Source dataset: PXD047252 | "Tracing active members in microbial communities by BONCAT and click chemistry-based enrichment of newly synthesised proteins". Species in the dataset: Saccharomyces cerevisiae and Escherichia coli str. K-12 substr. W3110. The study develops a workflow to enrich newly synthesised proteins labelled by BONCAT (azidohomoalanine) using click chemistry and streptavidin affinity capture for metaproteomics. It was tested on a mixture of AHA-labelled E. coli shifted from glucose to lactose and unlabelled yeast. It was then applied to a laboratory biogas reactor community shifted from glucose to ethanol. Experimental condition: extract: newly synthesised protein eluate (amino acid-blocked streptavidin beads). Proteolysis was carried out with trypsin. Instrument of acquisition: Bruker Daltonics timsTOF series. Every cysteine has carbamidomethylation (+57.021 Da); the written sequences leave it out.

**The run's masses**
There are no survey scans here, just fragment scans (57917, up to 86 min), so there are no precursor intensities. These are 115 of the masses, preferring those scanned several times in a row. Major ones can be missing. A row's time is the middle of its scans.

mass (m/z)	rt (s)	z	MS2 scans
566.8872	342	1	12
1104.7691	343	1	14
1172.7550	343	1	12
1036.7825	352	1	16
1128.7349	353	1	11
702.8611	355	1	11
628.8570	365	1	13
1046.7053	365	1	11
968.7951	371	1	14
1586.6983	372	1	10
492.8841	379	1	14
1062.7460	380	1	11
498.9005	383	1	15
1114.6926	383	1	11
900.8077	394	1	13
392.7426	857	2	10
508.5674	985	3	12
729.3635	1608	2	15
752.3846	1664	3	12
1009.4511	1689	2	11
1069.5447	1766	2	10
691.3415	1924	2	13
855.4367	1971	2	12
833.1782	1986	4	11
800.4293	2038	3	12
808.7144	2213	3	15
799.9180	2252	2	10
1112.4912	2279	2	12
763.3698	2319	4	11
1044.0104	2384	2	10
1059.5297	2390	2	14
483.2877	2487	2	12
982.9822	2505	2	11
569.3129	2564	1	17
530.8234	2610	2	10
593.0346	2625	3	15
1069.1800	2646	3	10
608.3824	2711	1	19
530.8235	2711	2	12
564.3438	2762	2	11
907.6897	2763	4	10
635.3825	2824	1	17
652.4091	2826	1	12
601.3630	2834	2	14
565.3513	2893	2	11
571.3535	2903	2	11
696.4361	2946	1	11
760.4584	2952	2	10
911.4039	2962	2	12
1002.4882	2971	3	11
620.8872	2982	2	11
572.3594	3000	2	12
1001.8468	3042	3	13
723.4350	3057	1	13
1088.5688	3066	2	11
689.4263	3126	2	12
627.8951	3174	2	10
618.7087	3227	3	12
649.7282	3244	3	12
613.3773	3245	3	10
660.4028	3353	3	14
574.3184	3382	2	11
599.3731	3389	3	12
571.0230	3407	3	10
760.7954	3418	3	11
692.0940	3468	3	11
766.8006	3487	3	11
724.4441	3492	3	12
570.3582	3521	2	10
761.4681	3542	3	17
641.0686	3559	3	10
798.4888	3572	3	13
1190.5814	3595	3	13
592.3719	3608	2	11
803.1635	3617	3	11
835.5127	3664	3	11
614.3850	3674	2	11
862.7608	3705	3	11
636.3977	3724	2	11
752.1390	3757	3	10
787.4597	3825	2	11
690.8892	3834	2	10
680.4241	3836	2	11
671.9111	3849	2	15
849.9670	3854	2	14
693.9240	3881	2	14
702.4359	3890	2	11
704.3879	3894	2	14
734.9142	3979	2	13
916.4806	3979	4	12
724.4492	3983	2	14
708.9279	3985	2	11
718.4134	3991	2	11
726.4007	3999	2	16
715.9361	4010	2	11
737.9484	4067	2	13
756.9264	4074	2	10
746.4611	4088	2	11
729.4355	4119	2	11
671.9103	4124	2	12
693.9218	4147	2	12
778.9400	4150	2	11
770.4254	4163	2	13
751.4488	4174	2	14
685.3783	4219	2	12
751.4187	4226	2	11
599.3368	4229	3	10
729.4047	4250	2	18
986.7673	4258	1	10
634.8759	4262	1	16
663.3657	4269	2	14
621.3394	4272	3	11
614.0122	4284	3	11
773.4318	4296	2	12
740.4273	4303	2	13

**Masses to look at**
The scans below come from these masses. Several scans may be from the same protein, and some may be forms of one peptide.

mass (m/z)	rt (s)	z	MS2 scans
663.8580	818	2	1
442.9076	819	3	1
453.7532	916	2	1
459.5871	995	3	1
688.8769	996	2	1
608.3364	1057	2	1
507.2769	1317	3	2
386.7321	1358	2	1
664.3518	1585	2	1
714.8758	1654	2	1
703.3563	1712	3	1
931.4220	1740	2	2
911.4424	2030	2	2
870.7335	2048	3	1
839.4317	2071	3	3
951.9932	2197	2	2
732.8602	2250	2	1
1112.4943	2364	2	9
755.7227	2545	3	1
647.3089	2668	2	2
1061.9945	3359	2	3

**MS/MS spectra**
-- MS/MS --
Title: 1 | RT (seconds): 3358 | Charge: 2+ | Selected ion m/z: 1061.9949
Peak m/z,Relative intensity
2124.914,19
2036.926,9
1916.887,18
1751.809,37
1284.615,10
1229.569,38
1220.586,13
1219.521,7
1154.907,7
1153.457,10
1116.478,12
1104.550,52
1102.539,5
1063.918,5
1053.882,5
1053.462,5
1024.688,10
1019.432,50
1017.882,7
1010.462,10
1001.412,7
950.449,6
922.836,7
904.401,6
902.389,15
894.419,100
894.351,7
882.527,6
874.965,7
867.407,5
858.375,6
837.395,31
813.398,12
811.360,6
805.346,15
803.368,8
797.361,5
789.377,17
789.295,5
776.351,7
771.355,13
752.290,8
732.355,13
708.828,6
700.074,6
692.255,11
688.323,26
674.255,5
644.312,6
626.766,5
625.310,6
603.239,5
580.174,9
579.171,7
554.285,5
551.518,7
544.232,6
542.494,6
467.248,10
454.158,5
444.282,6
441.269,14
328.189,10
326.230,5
Identified fragments: 1104.55 (y9) | 688.32 (b6) | 789.38 (b7) | 904.40 (b8) | 1019.43 (b9) | 771.36 (b7-H2O) | 1001.41 (b9-H2O) | 902.39 (b16-NH3++)
Ranked matches:
  NDKSDKTDDYDIEIAPQR | 60%
  another sequence or form | 40%
From: Securin (PDS1, P40316, Saccharomyces cerevisiae), if the peptide is right

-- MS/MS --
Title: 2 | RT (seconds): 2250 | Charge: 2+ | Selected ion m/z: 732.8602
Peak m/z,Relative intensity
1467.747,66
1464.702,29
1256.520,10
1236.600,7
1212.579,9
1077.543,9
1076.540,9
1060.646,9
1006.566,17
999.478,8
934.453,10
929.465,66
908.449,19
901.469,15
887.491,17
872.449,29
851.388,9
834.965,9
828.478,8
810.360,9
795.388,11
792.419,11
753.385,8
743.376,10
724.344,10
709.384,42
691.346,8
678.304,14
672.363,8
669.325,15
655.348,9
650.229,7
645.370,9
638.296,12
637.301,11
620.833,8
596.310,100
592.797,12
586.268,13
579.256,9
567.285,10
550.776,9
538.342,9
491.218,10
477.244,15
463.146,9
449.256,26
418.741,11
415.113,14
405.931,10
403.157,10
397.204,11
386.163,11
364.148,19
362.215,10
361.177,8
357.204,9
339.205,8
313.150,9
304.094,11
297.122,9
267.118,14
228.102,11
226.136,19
Identified fragments: 386.16 (y3) | 596.31 (y5) | 709.38 (y6) | 872.45 (y7) | 929.47 (y8) | 1076.54 (y9) | 851.39 (b8-H2O) | 724.34 (precursor-NH3++) | 1464.70 (precursor) | 364.15 (internal SEF) | 477.24 (internal PLEH) | 1077.54 (y9 isotope)
Ranked matches:
  TASEFGYLPLEHT | 90%
From: Sulfite reductase [NADPH] hemoprotein beta-component (cysI, Q8X7U2)

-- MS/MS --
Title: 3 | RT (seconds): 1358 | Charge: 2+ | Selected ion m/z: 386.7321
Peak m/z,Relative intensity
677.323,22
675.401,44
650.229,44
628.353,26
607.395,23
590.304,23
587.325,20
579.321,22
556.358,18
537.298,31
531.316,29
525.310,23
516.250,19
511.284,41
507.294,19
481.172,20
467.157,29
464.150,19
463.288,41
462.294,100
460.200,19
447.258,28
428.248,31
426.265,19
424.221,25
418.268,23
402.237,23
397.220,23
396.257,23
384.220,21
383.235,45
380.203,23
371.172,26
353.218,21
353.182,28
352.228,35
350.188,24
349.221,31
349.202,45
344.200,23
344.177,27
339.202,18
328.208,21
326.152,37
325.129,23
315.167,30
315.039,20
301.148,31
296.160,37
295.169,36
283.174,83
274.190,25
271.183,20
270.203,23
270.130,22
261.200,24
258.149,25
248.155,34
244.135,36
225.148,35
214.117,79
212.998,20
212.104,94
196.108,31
Identified fragments: 349.20 (y3) | 462.29 (y4) | 675.40 (y7) | 212.10 (b3) | 525.31 (b6) | 507.29 (b6-H2O)
Ranked matches:
  PGGVITTK | 98%
From: Sulfite reductase [NADPH] hemoprotein beta-component (cysI, Q8X7U2)

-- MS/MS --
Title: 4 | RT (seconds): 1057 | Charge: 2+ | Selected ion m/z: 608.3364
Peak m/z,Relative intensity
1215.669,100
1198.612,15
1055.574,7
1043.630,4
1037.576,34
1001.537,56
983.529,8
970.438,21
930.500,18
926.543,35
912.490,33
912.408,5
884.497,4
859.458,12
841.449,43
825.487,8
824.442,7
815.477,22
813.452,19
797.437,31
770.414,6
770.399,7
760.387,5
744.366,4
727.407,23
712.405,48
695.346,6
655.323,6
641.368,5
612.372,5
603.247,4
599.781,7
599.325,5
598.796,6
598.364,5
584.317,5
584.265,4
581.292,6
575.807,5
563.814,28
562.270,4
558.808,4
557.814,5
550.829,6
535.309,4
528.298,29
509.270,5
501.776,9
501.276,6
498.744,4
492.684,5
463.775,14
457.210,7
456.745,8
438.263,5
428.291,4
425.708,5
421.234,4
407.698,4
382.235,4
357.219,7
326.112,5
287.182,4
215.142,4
Identified fragments: 760.39 (y7) | 859.46 (y8) | 930.50 (y9) | 1001.54 (y10) | 501.28 (y10++) | 557.81 (y11++) | 215.14 (b2) | 357.22 (b4) | 612.37 (b6) | 727.41 (b7) | 926.54 (b9) | 463.78 (b9++) | 1055.57 (b10) | 528.30 (b10++) | 563.81 (b11++) | 841.45 (y8-H2O) | 421.23 (y8-H2O++) | 912.49 (y9-H2O) | 456.75 (y9-H2O++) | 983.53 (y10-H2O) | 438.26 (b5-H2O) | 1037.58 (b10-H2O) | 599.33 (precursor-H2O++) | 1215.67 (precursor)
Ranked matches:
  TLAAVRDAKEAA | 99%
From: Large ribosomal subunit protein uL10 (rplJ, P0A7J5)

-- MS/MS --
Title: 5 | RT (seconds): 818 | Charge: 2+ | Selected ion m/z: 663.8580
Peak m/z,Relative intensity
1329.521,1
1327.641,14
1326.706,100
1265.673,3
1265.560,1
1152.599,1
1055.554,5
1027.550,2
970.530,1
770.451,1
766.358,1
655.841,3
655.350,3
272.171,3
Identified fragments: 272.17 (y2) | 770.45 (y6) | 970.53 (y8) | 1055.55 (b9) | 1152.60 (b10) | 1027.55 (a9) | 655.35 (precursor-NH3++) | 1326.71 (precursor)
Ranked matches:
  AERAEQKLEPR | 90%
From: Sulfite reductase [NADPH] hemoprotein beta-component (cysI, Q8X7U2)

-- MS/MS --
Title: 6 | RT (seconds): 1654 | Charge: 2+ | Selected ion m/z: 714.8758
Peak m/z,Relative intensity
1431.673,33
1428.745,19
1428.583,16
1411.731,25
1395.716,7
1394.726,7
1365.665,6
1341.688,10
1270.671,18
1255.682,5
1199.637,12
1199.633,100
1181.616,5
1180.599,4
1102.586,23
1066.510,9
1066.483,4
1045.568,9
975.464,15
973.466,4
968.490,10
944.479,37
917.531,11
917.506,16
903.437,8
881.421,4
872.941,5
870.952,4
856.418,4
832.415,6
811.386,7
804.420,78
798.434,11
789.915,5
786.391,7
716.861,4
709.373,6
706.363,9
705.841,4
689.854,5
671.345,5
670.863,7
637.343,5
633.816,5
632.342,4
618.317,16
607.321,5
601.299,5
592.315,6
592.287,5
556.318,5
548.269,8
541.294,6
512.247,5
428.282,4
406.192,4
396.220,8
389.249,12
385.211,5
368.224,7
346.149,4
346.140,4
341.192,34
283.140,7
Identified fragments: 389.25 (y3) | 618.32 (y5) | 804.42 (y7) | 917.51 (y8) | 1045.57 (y9) | 1102.59 (y10) | 1199.64 (y11) | 1270.67 (y12) | 512.25 (b6) | 601.30 (y5-NH3) | 1181.62 (y11-H2O) | 607.32 (b7-H2O) | 706.36 (precursor-NH3++) | 1428.75 (precursor) | 283.14 (internal PGQ)
Ranked matches:
  ASAPGQISVNDLRT | 99%
From: 3-dehydroquinate dehydratase (aroD, Q8X5X7)

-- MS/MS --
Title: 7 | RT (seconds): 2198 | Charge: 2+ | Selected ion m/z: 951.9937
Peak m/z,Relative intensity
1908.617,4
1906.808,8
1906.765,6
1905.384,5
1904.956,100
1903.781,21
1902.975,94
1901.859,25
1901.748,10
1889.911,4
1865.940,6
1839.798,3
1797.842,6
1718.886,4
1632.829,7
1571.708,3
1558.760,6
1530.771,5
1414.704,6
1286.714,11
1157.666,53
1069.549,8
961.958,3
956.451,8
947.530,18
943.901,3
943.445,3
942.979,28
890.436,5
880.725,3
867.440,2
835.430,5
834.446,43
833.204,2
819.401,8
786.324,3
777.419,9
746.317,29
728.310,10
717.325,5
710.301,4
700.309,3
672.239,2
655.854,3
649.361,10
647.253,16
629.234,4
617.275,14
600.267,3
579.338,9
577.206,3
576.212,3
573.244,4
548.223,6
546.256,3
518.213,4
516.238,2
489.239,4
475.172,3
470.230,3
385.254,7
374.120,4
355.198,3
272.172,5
Identified fragments: 272.17 (y2) | 385.25 (y3) | 649.36 (y5) | 777.42 (y6) | 834.45 (y7) | 947.53 (y8) | 1157.67 (y10) | 579.34 (y10++) | 1286.71 (y11) | 1530.77 (y13) | 617.28 (b6) | 746.32 (b7) | 956.45 (b9) | 1069.55 (b10) | 355.20 (b4-H2O) | 470.23 (b5-H2O) | 728.31 (b7-H2O) | 942.98 (precursor-H2O++) | 1902.98 (precursor) | 374.12 (internal DEE)
Ranked matches:
  VATTDEEPILGQTYLPR | 99%
From: Sulfite reductase [NADPH] hemoprotein beta-component (cysI, Q8X7U2)

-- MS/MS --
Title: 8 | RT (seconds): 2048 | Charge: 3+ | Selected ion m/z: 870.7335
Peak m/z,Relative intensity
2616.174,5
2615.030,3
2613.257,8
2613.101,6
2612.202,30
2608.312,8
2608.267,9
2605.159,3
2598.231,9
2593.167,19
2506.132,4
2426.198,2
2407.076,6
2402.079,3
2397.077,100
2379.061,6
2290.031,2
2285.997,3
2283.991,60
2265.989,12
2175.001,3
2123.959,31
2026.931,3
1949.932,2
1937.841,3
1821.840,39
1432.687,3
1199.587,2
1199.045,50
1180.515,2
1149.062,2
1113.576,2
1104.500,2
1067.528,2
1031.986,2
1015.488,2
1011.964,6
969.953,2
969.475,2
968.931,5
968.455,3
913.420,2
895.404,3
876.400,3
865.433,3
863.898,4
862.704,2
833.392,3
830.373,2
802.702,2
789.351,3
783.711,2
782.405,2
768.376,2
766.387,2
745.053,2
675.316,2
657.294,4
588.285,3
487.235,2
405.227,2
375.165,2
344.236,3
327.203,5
Identified fragments: 1104.50 (y9) | 1432.69 (y12) | 1821.84 (y15) | 968.46 (y16++) | 1011.96 (y17++) | 2123.96 (y18) | 2283.99 (y19) | 2397.08 (y20) | 1199.05 (y20++) | 327.20 (b3) | 487.24 (b4) | 588.29 (b5) | 675.32 (b6) | 789.35 (b7) | 1199.59 (y10-H2O) | 2265.99 (y19-H2O) | 2379.06 (y20-H2O) | 657.29 (b6-H2O) | 913.42 (b16-H2O++) | 375.17 (internal NPY)
Ranked matches:
  NVLCTSNPYESQLHAEAYEWAK | 90%
From: Sulfite reductase [NADPH] hemoprotein beta-component (cysI, Q8X7U2)

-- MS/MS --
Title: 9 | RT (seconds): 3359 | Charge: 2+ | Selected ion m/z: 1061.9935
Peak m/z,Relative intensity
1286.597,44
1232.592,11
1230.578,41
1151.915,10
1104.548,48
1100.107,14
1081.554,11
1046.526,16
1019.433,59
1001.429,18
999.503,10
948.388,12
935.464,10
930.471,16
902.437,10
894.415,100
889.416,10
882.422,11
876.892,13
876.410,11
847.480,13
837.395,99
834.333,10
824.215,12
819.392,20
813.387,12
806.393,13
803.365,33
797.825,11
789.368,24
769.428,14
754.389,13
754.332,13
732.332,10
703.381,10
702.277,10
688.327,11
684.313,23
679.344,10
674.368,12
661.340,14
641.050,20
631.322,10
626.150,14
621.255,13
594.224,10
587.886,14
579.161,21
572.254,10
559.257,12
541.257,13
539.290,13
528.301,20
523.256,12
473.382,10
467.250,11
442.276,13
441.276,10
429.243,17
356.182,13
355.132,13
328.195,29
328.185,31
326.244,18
Identified fragments: 1104.55 (y9) | 688.33 (b6) | 789.37 (b7) | 1019.43 (b9) | 1001.43 (b9-H2O)
Ranked matches:
  NDKSDKTDDYDIEIAPQR | 60%
  another sequence or form | 40%
From: Securin (PDS1, P40316, Saccharomyces cerevisiae), if the peptide is right

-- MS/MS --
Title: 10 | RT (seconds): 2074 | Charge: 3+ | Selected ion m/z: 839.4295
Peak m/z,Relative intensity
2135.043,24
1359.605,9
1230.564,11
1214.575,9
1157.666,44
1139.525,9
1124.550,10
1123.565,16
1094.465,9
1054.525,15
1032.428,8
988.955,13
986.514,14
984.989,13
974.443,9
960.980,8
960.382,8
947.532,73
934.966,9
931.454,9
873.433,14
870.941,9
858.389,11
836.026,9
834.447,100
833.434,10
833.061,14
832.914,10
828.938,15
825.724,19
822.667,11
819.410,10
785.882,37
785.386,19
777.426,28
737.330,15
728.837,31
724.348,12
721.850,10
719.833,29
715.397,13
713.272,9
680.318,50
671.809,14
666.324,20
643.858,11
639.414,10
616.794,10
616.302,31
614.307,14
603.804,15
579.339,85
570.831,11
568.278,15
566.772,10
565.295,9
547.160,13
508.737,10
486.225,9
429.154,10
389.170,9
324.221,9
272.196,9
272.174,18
Relative to scan 7, this peptide measures about 613.29 Da heavier. Shared peaks include that scan's y2, y6, y7, y8, y10 and y10++.
Identified fragments: 272.17 (y2) | 777.43 (y6) | 834.45 (y7) | 947.53 (y8) | 1157.67 (y10) | 579.34 (y10++) | 643.86 (y11++) | 486.23 (b4) | 614.31 (b5) | 986.51 (b9) | 680.32 (b12++) | 728.84 (b13++) | 785.39 (b14++) | 984.99 (b18++) | 570.83 (y10-NH3++) | 671.81 (b12-NH3++) | 719.83 (b13-H2O++) | 832.91 (b15-H2O++) | 833.43 (precursor-H2O+++)
Ranked matches:
  LDQEKVATTDEEPILGQTYLPR | 99%
From: Sulfite reductase [NADPH] hemoprotein beta-component (cysI, Q8X7U2)

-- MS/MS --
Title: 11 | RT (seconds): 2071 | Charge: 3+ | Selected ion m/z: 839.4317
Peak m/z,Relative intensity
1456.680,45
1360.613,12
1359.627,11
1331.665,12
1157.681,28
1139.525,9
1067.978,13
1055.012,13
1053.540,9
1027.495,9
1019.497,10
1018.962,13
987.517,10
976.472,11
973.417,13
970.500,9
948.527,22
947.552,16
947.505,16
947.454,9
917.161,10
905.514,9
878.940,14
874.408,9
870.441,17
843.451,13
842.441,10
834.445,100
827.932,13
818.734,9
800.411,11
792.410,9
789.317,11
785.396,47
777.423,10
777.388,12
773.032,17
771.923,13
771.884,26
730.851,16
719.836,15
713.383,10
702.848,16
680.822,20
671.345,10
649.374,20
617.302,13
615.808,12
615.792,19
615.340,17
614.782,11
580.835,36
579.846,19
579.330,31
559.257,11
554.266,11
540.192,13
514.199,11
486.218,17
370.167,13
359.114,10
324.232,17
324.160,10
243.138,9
Same precursor as scan 10 and at about the same time. The peaks in common include that scan's b4, b14++, y6, y7, y10 and y10++.
Identified fragments: 649.37 (y5) | 777.42 (y6) | 834.45 (y7) | 1157.68 (y10) | 579.33 (y10++) | 486.22 (b4) | 713.38 (b6) | 615.79 (b11++) | 1359.63 (b12) | 1456.68 (b13) | 785.40 (b14++) | 870.44 (b16++) | 719.84 (b13-H2O++) | 976.47 (b18-NH3++)
Ranked matches:
  LDQEKVATTDEEPILGQTYLPR | 90%
From: Sulfite reductase [NADPH] hemoprotein beta-component (cysI, Q8X7U2)

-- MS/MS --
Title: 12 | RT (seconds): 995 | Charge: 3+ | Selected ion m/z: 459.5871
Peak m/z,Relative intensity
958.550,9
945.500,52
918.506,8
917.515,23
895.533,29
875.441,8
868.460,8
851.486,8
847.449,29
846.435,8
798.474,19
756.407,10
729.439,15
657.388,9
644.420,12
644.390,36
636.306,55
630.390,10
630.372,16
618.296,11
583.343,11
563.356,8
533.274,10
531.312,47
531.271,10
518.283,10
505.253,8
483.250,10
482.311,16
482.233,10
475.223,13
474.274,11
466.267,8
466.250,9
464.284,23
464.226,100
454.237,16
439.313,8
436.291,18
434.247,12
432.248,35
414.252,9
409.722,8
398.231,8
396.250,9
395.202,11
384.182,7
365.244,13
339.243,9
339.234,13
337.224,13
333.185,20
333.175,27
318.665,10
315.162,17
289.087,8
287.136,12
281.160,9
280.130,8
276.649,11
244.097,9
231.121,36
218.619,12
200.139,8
Identified fragments: 333.18 (y3) | 432.25 (y4) | 531.31 (y5) | 644.39 (y6) | 798.47 (y8) | 895.53 (y9) | 482.23 (b4) | 636.31 (b6) | 846.44 (b8) | 945.50 (b9) | 315.16 (y3-H2O) | 464.23 (b4-H2O) | 618.30 (b6-H2O) | 454.24 (a4) | 917.52 (a9) | 395.20 (internal EKH) | 464.28 (internal PGPLV) | 563.36 (internal PGPLVV)
Ranked matches:
  SEKHPGPLVVEGK | 99%
From: Sulfite reductase [NADPH] hemoprotein beta-component (cysI, Q8X7U2)

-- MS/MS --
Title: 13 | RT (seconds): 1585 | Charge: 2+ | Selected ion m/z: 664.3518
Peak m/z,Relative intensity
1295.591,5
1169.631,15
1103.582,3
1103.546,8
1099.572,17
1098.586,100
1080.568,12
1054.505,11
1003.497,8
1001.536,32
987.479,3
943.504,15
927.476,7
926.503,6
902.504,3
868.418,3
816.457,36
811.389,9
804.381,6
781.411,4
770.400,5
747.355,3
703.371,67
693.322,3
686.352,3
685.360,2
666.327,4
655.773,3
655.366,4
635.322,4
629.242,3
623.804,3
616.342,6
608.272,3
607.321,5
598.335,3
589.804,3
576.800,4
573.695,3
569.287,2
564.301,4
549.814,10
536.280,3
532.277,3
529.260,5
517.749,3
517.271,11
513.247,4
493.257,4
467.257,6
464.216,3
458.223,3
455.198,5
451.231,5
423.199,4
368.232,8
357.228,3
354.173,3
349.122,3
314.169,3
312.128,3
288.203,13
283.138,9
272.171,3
Against scan 6, the neutral mass is about 101.05 Da lighter. Shifted by that mass: scan 6's y3 to 288.20 (y2 here), y5 to 517.27 (y4 here), y7 to 703.37 (y6 here), y8 to 816.46 (y7 here), y10 to 1001.54 (y9 here).
Identified fragments: 288.20 (y2) | 517.27 (y4) | 616.34 (y5) | 703.37 (y6) | 816.46 (y7) | 1001.54 (y9) | 1098.59 (y10) | 1169.63 (y11) | 598.34 (y5-H2O) | 685.36 (y6-H2O) | 686.35 (y6-NH3) | 926.50 (y8-H2O) | 927.48 (y8-NH3) | 1080.57 (y10-H2O) | 576.80 (y11-NH3++) | 607.32 (b7-H2O) | 283.14 (internal PGQ)
Ranked matches:
  ASAPGQISVNDLR | 99%
From: 3-dehydroquinate dehydratase (aroD, Q8X5X7)

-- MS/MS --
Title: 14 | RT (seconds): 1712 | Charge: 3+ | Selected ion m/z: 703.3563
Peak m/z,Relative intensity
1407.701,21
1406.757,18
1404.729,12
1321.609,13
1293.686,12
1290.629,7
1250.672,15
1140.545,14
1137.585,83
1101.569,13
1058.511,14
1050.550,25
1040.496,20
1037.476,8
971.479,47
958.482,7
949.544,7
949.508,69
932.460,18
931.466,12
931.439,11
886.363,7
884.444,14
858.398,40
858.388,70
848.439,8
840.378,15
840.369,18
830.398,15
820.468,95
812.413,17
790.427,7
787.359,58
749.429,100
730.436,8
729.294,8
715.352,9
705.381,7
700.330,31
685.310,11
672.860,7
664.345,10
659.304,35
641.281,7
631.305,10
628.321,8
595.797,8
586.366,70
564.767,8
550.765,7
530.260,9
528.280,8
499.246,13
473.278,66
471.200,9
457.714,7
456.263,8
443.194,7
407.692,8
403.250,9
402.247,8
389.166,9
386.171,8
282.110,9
Identified fragments: 402.25 (y3) | 473.28 (y4) | 586.37 (y5) | 749.43 (y6) | 820.47 (y7) | 949.51 (y8) | 1050.55 (y9) | 1137.59 (y10) | 1250.67 (y11) | 530.26 (b6) | 659.30 (b7) | 787.36 (b8) | 858.40 (b9) | 971.48 (b10) | 1058.51 (b11) | 641.28 (b7-H2O) | 840.38 (b9-H2O) | 1040.50 (b11-H2O) | 958.48 (b19-H2O++) | 631.31 (a7) | 830.40 (a9) | 389.17 (internal STEA)
Ranked matches:
  SAKEGGEQAISTEAYIALNR | 99%
From: 3-dehydroquinate dehydratase (aroD, Q8X5X7)

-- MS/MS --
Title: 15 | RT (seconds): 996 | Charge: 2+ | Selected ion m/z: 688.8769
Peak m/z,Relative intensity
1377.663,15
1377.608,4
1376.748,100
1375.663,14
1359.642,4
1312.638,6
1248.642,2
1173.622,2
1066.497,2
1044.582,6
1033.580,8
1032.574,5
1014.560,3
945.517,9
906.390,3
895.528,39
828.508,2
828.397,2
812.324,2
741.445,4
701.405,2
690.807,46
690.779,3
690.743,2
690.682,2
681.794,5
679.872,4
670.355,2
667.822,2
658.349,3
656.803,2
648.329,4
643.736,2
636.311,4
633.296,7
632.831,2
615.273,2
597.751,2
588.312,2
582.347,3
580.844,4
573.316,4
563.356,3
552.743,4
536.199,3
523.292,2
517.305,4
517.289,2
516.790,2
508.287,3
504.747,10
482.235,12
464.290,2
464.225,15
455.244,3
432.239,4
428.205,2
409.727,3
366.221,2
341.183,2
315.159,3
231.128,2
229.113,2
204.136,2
The same neutral mass as scan 12, in a different charge state and at about the same time. Shared peaks include that scan's b4, b6, b9, y4 and y9.
Identified fragments: 204.14 (y2) | 432.24 (y4) | 741.45 (y7) | 895.53 (y9) | 1032.57 (y10) | 516.79 (y10++) | 580.84 (y11++) | 482.24 (b4) | 636.31 (b6) | 945.52 (b9) | 1044.58 (b10) | 1173.62 (b11) | 1014.56 (y10-H2O) | 508.29 (y10-NH3++) | 464.23 (b4-H2O) | 679.87 (precursor-H2O++) | 1376.75 (precursor) | 563.36 (internal PGPLVV)
Ranked matches:
  SEKHPGPLVVEGK | 99%
From: Sulfite reductase [NADPH] hemoprotein beta-component (cysI, Q8X7U2)

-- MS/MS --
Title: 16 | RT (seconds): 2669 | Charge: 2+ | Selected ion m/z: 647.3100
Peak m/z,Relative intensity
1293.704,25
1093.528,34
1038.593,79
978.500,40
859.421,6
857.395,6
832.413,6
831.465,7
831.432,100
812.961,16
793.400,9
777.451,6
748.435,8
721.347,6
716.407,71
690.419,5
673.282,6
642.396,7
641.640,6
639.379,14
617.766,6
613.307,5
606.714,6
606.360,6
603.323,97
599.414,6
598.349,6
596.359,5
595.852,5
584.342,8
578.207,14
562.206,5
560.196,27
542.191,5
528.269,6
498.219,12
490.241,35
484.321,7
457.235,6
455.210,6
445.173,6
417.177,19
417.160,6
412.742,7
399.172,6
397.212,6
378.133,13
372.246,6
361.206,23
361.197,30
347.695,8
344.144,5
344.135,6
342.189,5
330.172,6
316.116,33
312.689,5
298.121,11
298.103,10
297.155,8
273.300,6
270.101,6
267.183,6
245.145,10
Identified fragments: 361.20 (y2) | 490.24 (y3) | 603.32 (y4) | 716.41 (y5) | 831.43 (y6) | 978.50 (y7) | 1093.53 (y8) | 316.12 (b3) | 578.21 (b5) | 298.10 (b3-H2O) | 445.17 (b4-H2O) | 560.20 (b5-H2O) | 673.28 (b6-H2O)
Ranked matches:
  EADFDILEWR | 99%
From: 3-dehydroquinate dehydratase (aroD, Q8X5X7)

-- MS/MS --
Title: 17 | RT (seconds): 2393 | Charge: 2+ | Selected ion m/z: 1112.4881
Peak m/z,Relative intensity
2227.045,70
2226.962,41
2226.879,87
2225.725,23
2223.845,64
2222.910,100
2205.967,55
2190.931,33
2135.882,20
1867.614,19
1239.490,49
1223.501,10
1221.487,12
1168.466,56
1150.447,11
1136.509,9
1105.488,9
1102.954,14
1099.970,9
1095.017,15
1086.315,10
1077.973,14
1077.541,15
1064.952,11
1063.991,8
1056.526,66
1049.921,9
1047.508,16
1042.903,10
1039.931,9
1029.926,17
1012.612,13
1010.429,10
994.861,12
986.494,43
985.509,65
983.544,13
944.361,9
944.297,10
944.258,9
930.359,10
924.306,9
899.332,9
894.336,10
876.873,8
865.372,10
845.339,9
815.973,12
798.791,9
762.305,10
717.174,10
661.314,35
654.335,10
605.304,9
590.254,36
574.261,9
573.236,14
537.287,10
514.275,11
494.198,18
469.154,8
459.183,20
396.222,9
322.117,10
Identified fragments: nothing assigned
Ranked matches: no peptide assigned

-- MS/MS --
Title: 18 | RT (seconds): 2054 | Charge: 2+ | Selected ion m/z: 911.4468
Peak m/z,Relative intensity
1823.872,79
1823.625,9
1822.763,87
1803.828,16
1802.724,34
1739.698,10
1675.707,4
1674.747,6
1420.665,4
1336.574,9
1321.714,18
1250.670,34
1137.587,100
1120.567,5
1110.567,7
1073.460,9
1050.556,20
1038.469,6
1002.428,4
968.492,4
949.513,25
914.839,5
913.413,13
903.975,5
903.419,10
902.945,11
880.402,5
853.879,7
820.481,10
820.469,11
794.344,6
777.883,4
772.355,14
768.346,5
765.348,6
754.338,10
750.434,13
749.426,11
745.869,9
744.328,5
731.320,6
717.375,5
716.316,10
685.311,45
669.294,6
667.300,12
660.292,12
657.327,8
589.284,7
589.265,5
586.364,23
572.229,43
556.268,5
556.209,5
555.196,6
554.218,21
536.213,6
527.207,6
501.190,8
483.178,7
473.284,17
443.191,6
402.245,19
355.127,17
Relative to scan 14, this peptide measures about 286.17 Da lighter. Recurring here: that scan's y4, y5, y6, y7, y8, y9, y10 and y11. Shifted by that mass: that scan's b8 to 501.19 (b5 here), b9 to 572.23 (b6 here), b10 to 685.31 (b7 here), b11 to 772.36 (b8 here).
Identified fragments: 402.25 (y3) | 473.28 (y4) | 586.36 (y5) | 749.43 (y6) | 820.47 (y7) | 949.51 (y8) | 1050.56 (y9) | 1137.59 (y10) | 1250.67 (y11) | 1321.71 (y12) | 501.19 (b5) | 572.23 (b6) | 685.31 (b7) | 772.36 (b8) | 1002.43 (b10) | 1073.46 (b11) | 1420.67 (b14) | 1120.57 (y10-NH3) | 355.13 (b4-H2O) | 483.18 (b5-H2O) | 554.22 (b6-H2O) | 555.20 (b6-NH3) | 667.30 (b7-H2O) | 754.34 (b8-H2O) | 902.95 (precursor-NH3++)
Ranked matches:
  EGGEQAISTEAYIALNR | 99%
From: 3-dehydroquinate dehydratase (aroD, Q8X5X7)

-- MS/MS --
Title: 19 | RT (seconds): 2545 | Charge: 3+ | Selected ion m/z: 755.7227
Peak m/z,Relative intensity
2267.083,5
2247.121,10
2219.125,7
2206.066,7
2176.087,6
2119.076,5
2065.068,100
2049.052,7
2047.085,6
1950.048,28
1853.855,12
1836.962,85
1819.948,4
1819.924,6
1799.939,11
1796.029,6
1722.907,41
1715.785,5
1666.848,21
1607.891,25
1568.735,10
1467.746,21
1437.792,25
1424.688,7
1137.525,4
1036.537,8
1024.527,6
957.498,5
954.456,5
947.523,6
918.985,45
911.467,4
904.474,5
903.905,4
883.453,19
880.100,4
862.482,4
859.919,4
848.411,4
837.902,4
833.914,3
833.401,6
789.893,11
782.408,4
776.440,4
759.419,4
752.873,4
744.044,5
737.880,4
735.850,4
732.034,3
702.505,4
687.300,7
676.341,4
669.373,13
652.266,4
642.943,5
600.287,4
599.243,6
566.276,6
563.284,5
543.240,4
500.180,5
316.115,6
Identified fragments: 947.52 (y8) | 1437.79 (y13) | 1607.89 (y15) | 1722.91 (y16) | 1836.96 (y17) | 918.99 (y17++) | 1950.05 (y18) | 2065.07 (y19) | 316.12 (b3) | 543.24 (b5) | 1819.92 (y17-NH3) | 2047.09 (y19-H2O) | 1024.53 (y19-NH3++) | 2176.09 (y20-H2O)
Ranked matches:
  AEDLNDGLTGGFKGDNFLLIR | 65%
  another sequence or form | 35%
From: Sulfite reductase [NADPH] hemoprotein beta-component (cysI, Q8X7U2), if the peptide is right

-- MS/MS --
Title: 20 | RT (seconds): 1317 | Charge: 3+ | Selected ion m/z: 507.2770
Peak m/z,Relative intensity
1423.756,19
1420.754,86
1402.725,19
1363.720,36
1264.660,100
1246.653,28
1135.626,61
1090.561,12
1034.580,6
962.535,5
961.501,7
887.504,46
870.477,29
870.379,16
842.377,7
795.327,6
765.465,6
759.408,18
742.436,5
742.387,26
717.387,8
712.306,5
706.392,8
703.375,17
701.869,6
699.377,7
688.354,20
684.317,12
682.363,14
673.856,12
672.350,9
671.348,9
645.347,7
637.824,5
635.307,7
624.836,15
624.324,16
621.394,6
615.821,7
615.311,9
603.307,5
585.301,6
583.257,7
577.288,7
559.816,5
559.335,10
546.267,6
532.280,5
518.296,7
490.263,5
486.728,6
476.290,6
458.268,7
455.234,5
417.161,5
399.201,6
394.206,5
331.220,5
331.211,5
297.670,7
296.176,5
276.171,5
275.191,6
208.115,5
Identified fragments: 331.22 (y2) | 559.34 (y4) | 759.41 (y6) | 887.50 (y7) | 1034.58 (y8) | 1135.63 (y9) | 1264.66 (y10) | 1363.72 (y11) | 682.36 (y11++) | 1420.75 (y12) | 961.50 (b9) | 671.35 (y5-NH3) | 742.39 (y6-NH3) | 870.48 (y7-NH3) | 1246.65 (y10-H2O) | 624.32 (y10-NH3++) | 673.86 (y11-NH3++) | 1402.73 (y12-H2O) | 701.87 (y12-H2O++) | 615.31 (b6-H2O) | 276.17 (internal FK)
Ranked matches:
  VGVETFKAEVERR | 99%
From: Sulfite reductase [NADPH] hemoprotein beta-component (cysI, Q8X7U2)

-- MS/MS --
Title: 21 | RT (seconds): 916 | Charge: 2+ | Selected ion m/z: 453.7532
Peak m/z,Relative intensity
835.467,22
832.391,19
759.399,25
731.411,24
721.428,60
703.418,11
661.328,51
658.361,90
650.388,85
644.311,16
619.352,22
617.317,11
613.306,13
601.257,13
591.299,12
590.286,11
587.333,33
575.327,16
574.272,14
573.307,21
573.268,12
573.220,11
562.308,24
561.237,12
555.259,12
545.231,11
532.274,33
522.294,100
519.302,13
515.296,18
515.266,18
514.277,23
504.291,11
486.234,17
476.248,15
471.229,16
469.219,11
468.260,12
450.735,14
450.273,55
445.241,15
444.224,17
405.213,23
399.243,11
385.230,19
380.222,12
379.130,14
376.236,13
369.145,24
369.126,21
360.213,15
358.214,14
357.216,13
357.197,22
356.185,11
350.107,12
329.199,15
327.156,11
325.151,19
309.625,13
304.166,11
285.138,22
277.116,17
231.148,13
Identified fragments: 522.29 (y4) | 650.39 (y5) | 721.43 (y6) | 835.47 (y7) | 661.33 (b6) | 357.22 (y3-H2O) | 703.42 (y6-H2O) | 514.28 (b5-H2O) | 515.27 (b5-NH3) | 644.31 (b6-NH3) | 445.24 (precursor-NH3++) | 405.21 (internal KFE) | 476.25 (internal AKFE)
Ranked matches:
  ANAKFEVK | 90%
From: Large ribosomal subunit protein uL10 (rplJ, P0A7J5)

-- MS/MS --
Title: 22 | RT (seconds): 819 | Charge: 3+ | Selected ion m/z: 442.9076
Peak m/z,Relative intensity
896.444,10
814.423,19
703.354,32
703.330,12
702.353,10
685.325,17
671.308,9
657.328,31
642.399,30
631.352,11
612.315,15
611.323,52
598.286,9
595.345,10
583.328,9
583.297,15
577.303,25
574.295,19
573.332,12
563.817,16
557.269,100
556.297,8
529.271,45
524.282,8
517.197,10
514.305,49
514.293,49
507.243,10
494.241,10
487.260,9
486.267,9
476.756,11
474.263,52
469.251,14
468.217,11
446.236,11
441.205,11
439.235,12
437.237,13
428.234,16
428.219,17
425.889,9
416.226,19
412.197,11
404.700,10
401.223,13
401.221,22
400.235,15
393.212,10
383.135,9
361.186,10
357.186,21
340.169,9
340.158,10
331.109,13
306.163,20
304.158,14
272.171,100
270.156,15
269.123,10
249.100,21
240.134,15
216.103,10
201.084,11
Identified fragments: 272.17 (y2) | 401.22 (y3) | 514.29 (y4) | 642.40 (y5) | 563.82 (y9++) | 201.08 (b2) | 357.19 (b3) | 428.22 (b4) | 557.27 (b5) | 685.33 (b6) | 476.76 (y8-H2O++) | 340.16 (b3-NH3) | 529.27 (a5) | 657.33 (a6) | 437.24 (precursor-NH3+++)
Ranked matches:
  AERAEQKLEPR | 99%
From: Sulfite reductase [NADPH] hemoprotein beta-component (cysI, Q8X7U2)

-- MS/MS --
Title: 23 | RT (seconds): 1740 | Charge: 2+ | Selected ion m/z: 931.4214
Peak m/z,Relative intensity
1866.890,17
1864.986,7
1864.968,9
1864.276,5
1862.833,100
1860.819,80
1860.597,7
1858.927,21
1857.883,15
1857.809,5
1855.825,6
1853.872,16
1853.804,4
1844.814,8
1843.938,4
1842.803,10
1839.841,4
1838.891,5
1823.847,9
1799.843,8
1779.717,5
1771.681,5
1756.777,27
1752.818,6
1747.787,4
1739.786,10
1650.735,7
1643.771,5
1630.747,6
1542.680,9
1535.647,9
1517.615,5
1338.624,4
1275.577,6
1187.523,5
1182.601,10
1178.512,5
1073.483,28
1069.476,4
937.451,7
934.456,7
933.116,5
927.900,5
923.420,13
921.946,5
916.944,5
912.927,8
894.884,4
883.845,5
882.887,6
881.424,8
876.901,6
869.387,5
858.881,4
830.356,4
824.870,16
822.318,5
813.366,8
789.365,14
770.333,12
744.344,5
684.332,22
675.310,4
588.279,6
Against scan 8, the neutral mass is about 748.35 Da lighter. Recurring here: scan 8's b5, b6 and b7. Shifted by that mass, divided by the ion's charge: scan 8's y12 to 684.33 (y6 here), y15 to 1073.48 (y9 here), y19 to 1535.65 (y13 here), y20++ to 824.87 (y14++ here).
Identified fragments: 684.33 (y6) | 813.37 (y7) | 1073.48 (y9) | 1187.52 (y10) | 1535.65 (y13) | 824.87 (y14++) | 1747.79 (y15) | 588.28 (b5) | 675.31 (b6) | 789.37 (b7) | 1178.51 (b10) | 1643.77 (b14) | 1517.62 (y13-H2O) | 1630.75 (y14-H2O) | 869.39 (b8-NH3)
Ranked matches:
  NVLCTSNPYESQLHAE | 99%
From: Sulfite reductase [NADPH] hemoprotein beta-component (cysI, Q8X7U2)

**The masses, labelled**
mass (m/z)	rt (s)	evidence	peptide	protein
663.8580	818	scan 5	AERAEQKLEPR	cysI
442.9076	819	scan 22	AERAEQKLEPR	cysI
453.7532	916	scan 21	ANAKFEVK	rplJ
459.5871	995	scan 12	SEKHPGPLVVEGK	cysI
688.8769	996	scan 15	SEKHPGPLVVEGK	cysI
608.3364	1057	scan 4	TLAAVRDAKEAA	rplJ
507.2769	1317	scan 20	VGVETFKAEVERR	cysI
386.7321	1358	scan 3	PGGVITTK	cysI
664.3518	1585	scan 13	ASAPGQISVNDLR	aroD
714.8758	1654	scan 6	ASAPGQISVNDLRT	aroD
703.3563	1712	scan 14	SAKEGGEQAISTEAYIALNR	aroD
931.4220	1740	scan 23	NVLCTSNPYESQLHAE	cysI
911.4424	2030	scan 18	EGGEQAISTEAYIALNR	aroD
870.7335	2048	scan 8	NVLCTSNPYESQLHAEAYEWAK	cysI
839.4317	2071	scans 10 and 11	LDQEKVATTDEEPILGQTYLPR	cysI
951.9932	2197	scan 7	VATTDEEPILGQTYLPR	cysI
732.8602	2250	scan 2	TASEFGYLPLEHT	cysI
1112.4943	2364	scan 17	no label	-
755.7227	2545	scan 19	AEDLNDGLTGGFKGDNFLLIR (uncertain)	cysI, if the peptide is right
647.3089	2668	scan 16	EADFDILEWR	aroD
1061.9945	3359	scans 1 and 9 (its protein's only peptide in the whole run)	NDKSDKTDDYDIEIAPQR (uncertain)	PDS1, if the peptide is right (rests on one peptide)

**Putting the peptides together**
- Scans 2, 3, 5, 7, 8, 10, 11, 12, 15, 20, 22 and 23: 9 peptides of Sulfite reductase [NADPH] hemoprotein beta-component (cysI, Q8X7U2). These scans cover residues 2-14, 67-77, 87-94, 154-175, 193-214, 270-282 and 314-326 of its 570 residues. Scan 19 may belong here too.
- Scans 4 and 21: 2 peptides of Large ribosomal subunit protein uL10 (rplJ, P0A7J5). These scans cover residues 102-109 and 154-165 of its 165 residues.
- Scans 6, 13, 14, 16 and 18: 5 peptides of 3-dehydroquinate dehydratase (aroD, Q8X5X7). These scans cover residues 39-48, 83-102 and 231-244 of its 252 residues.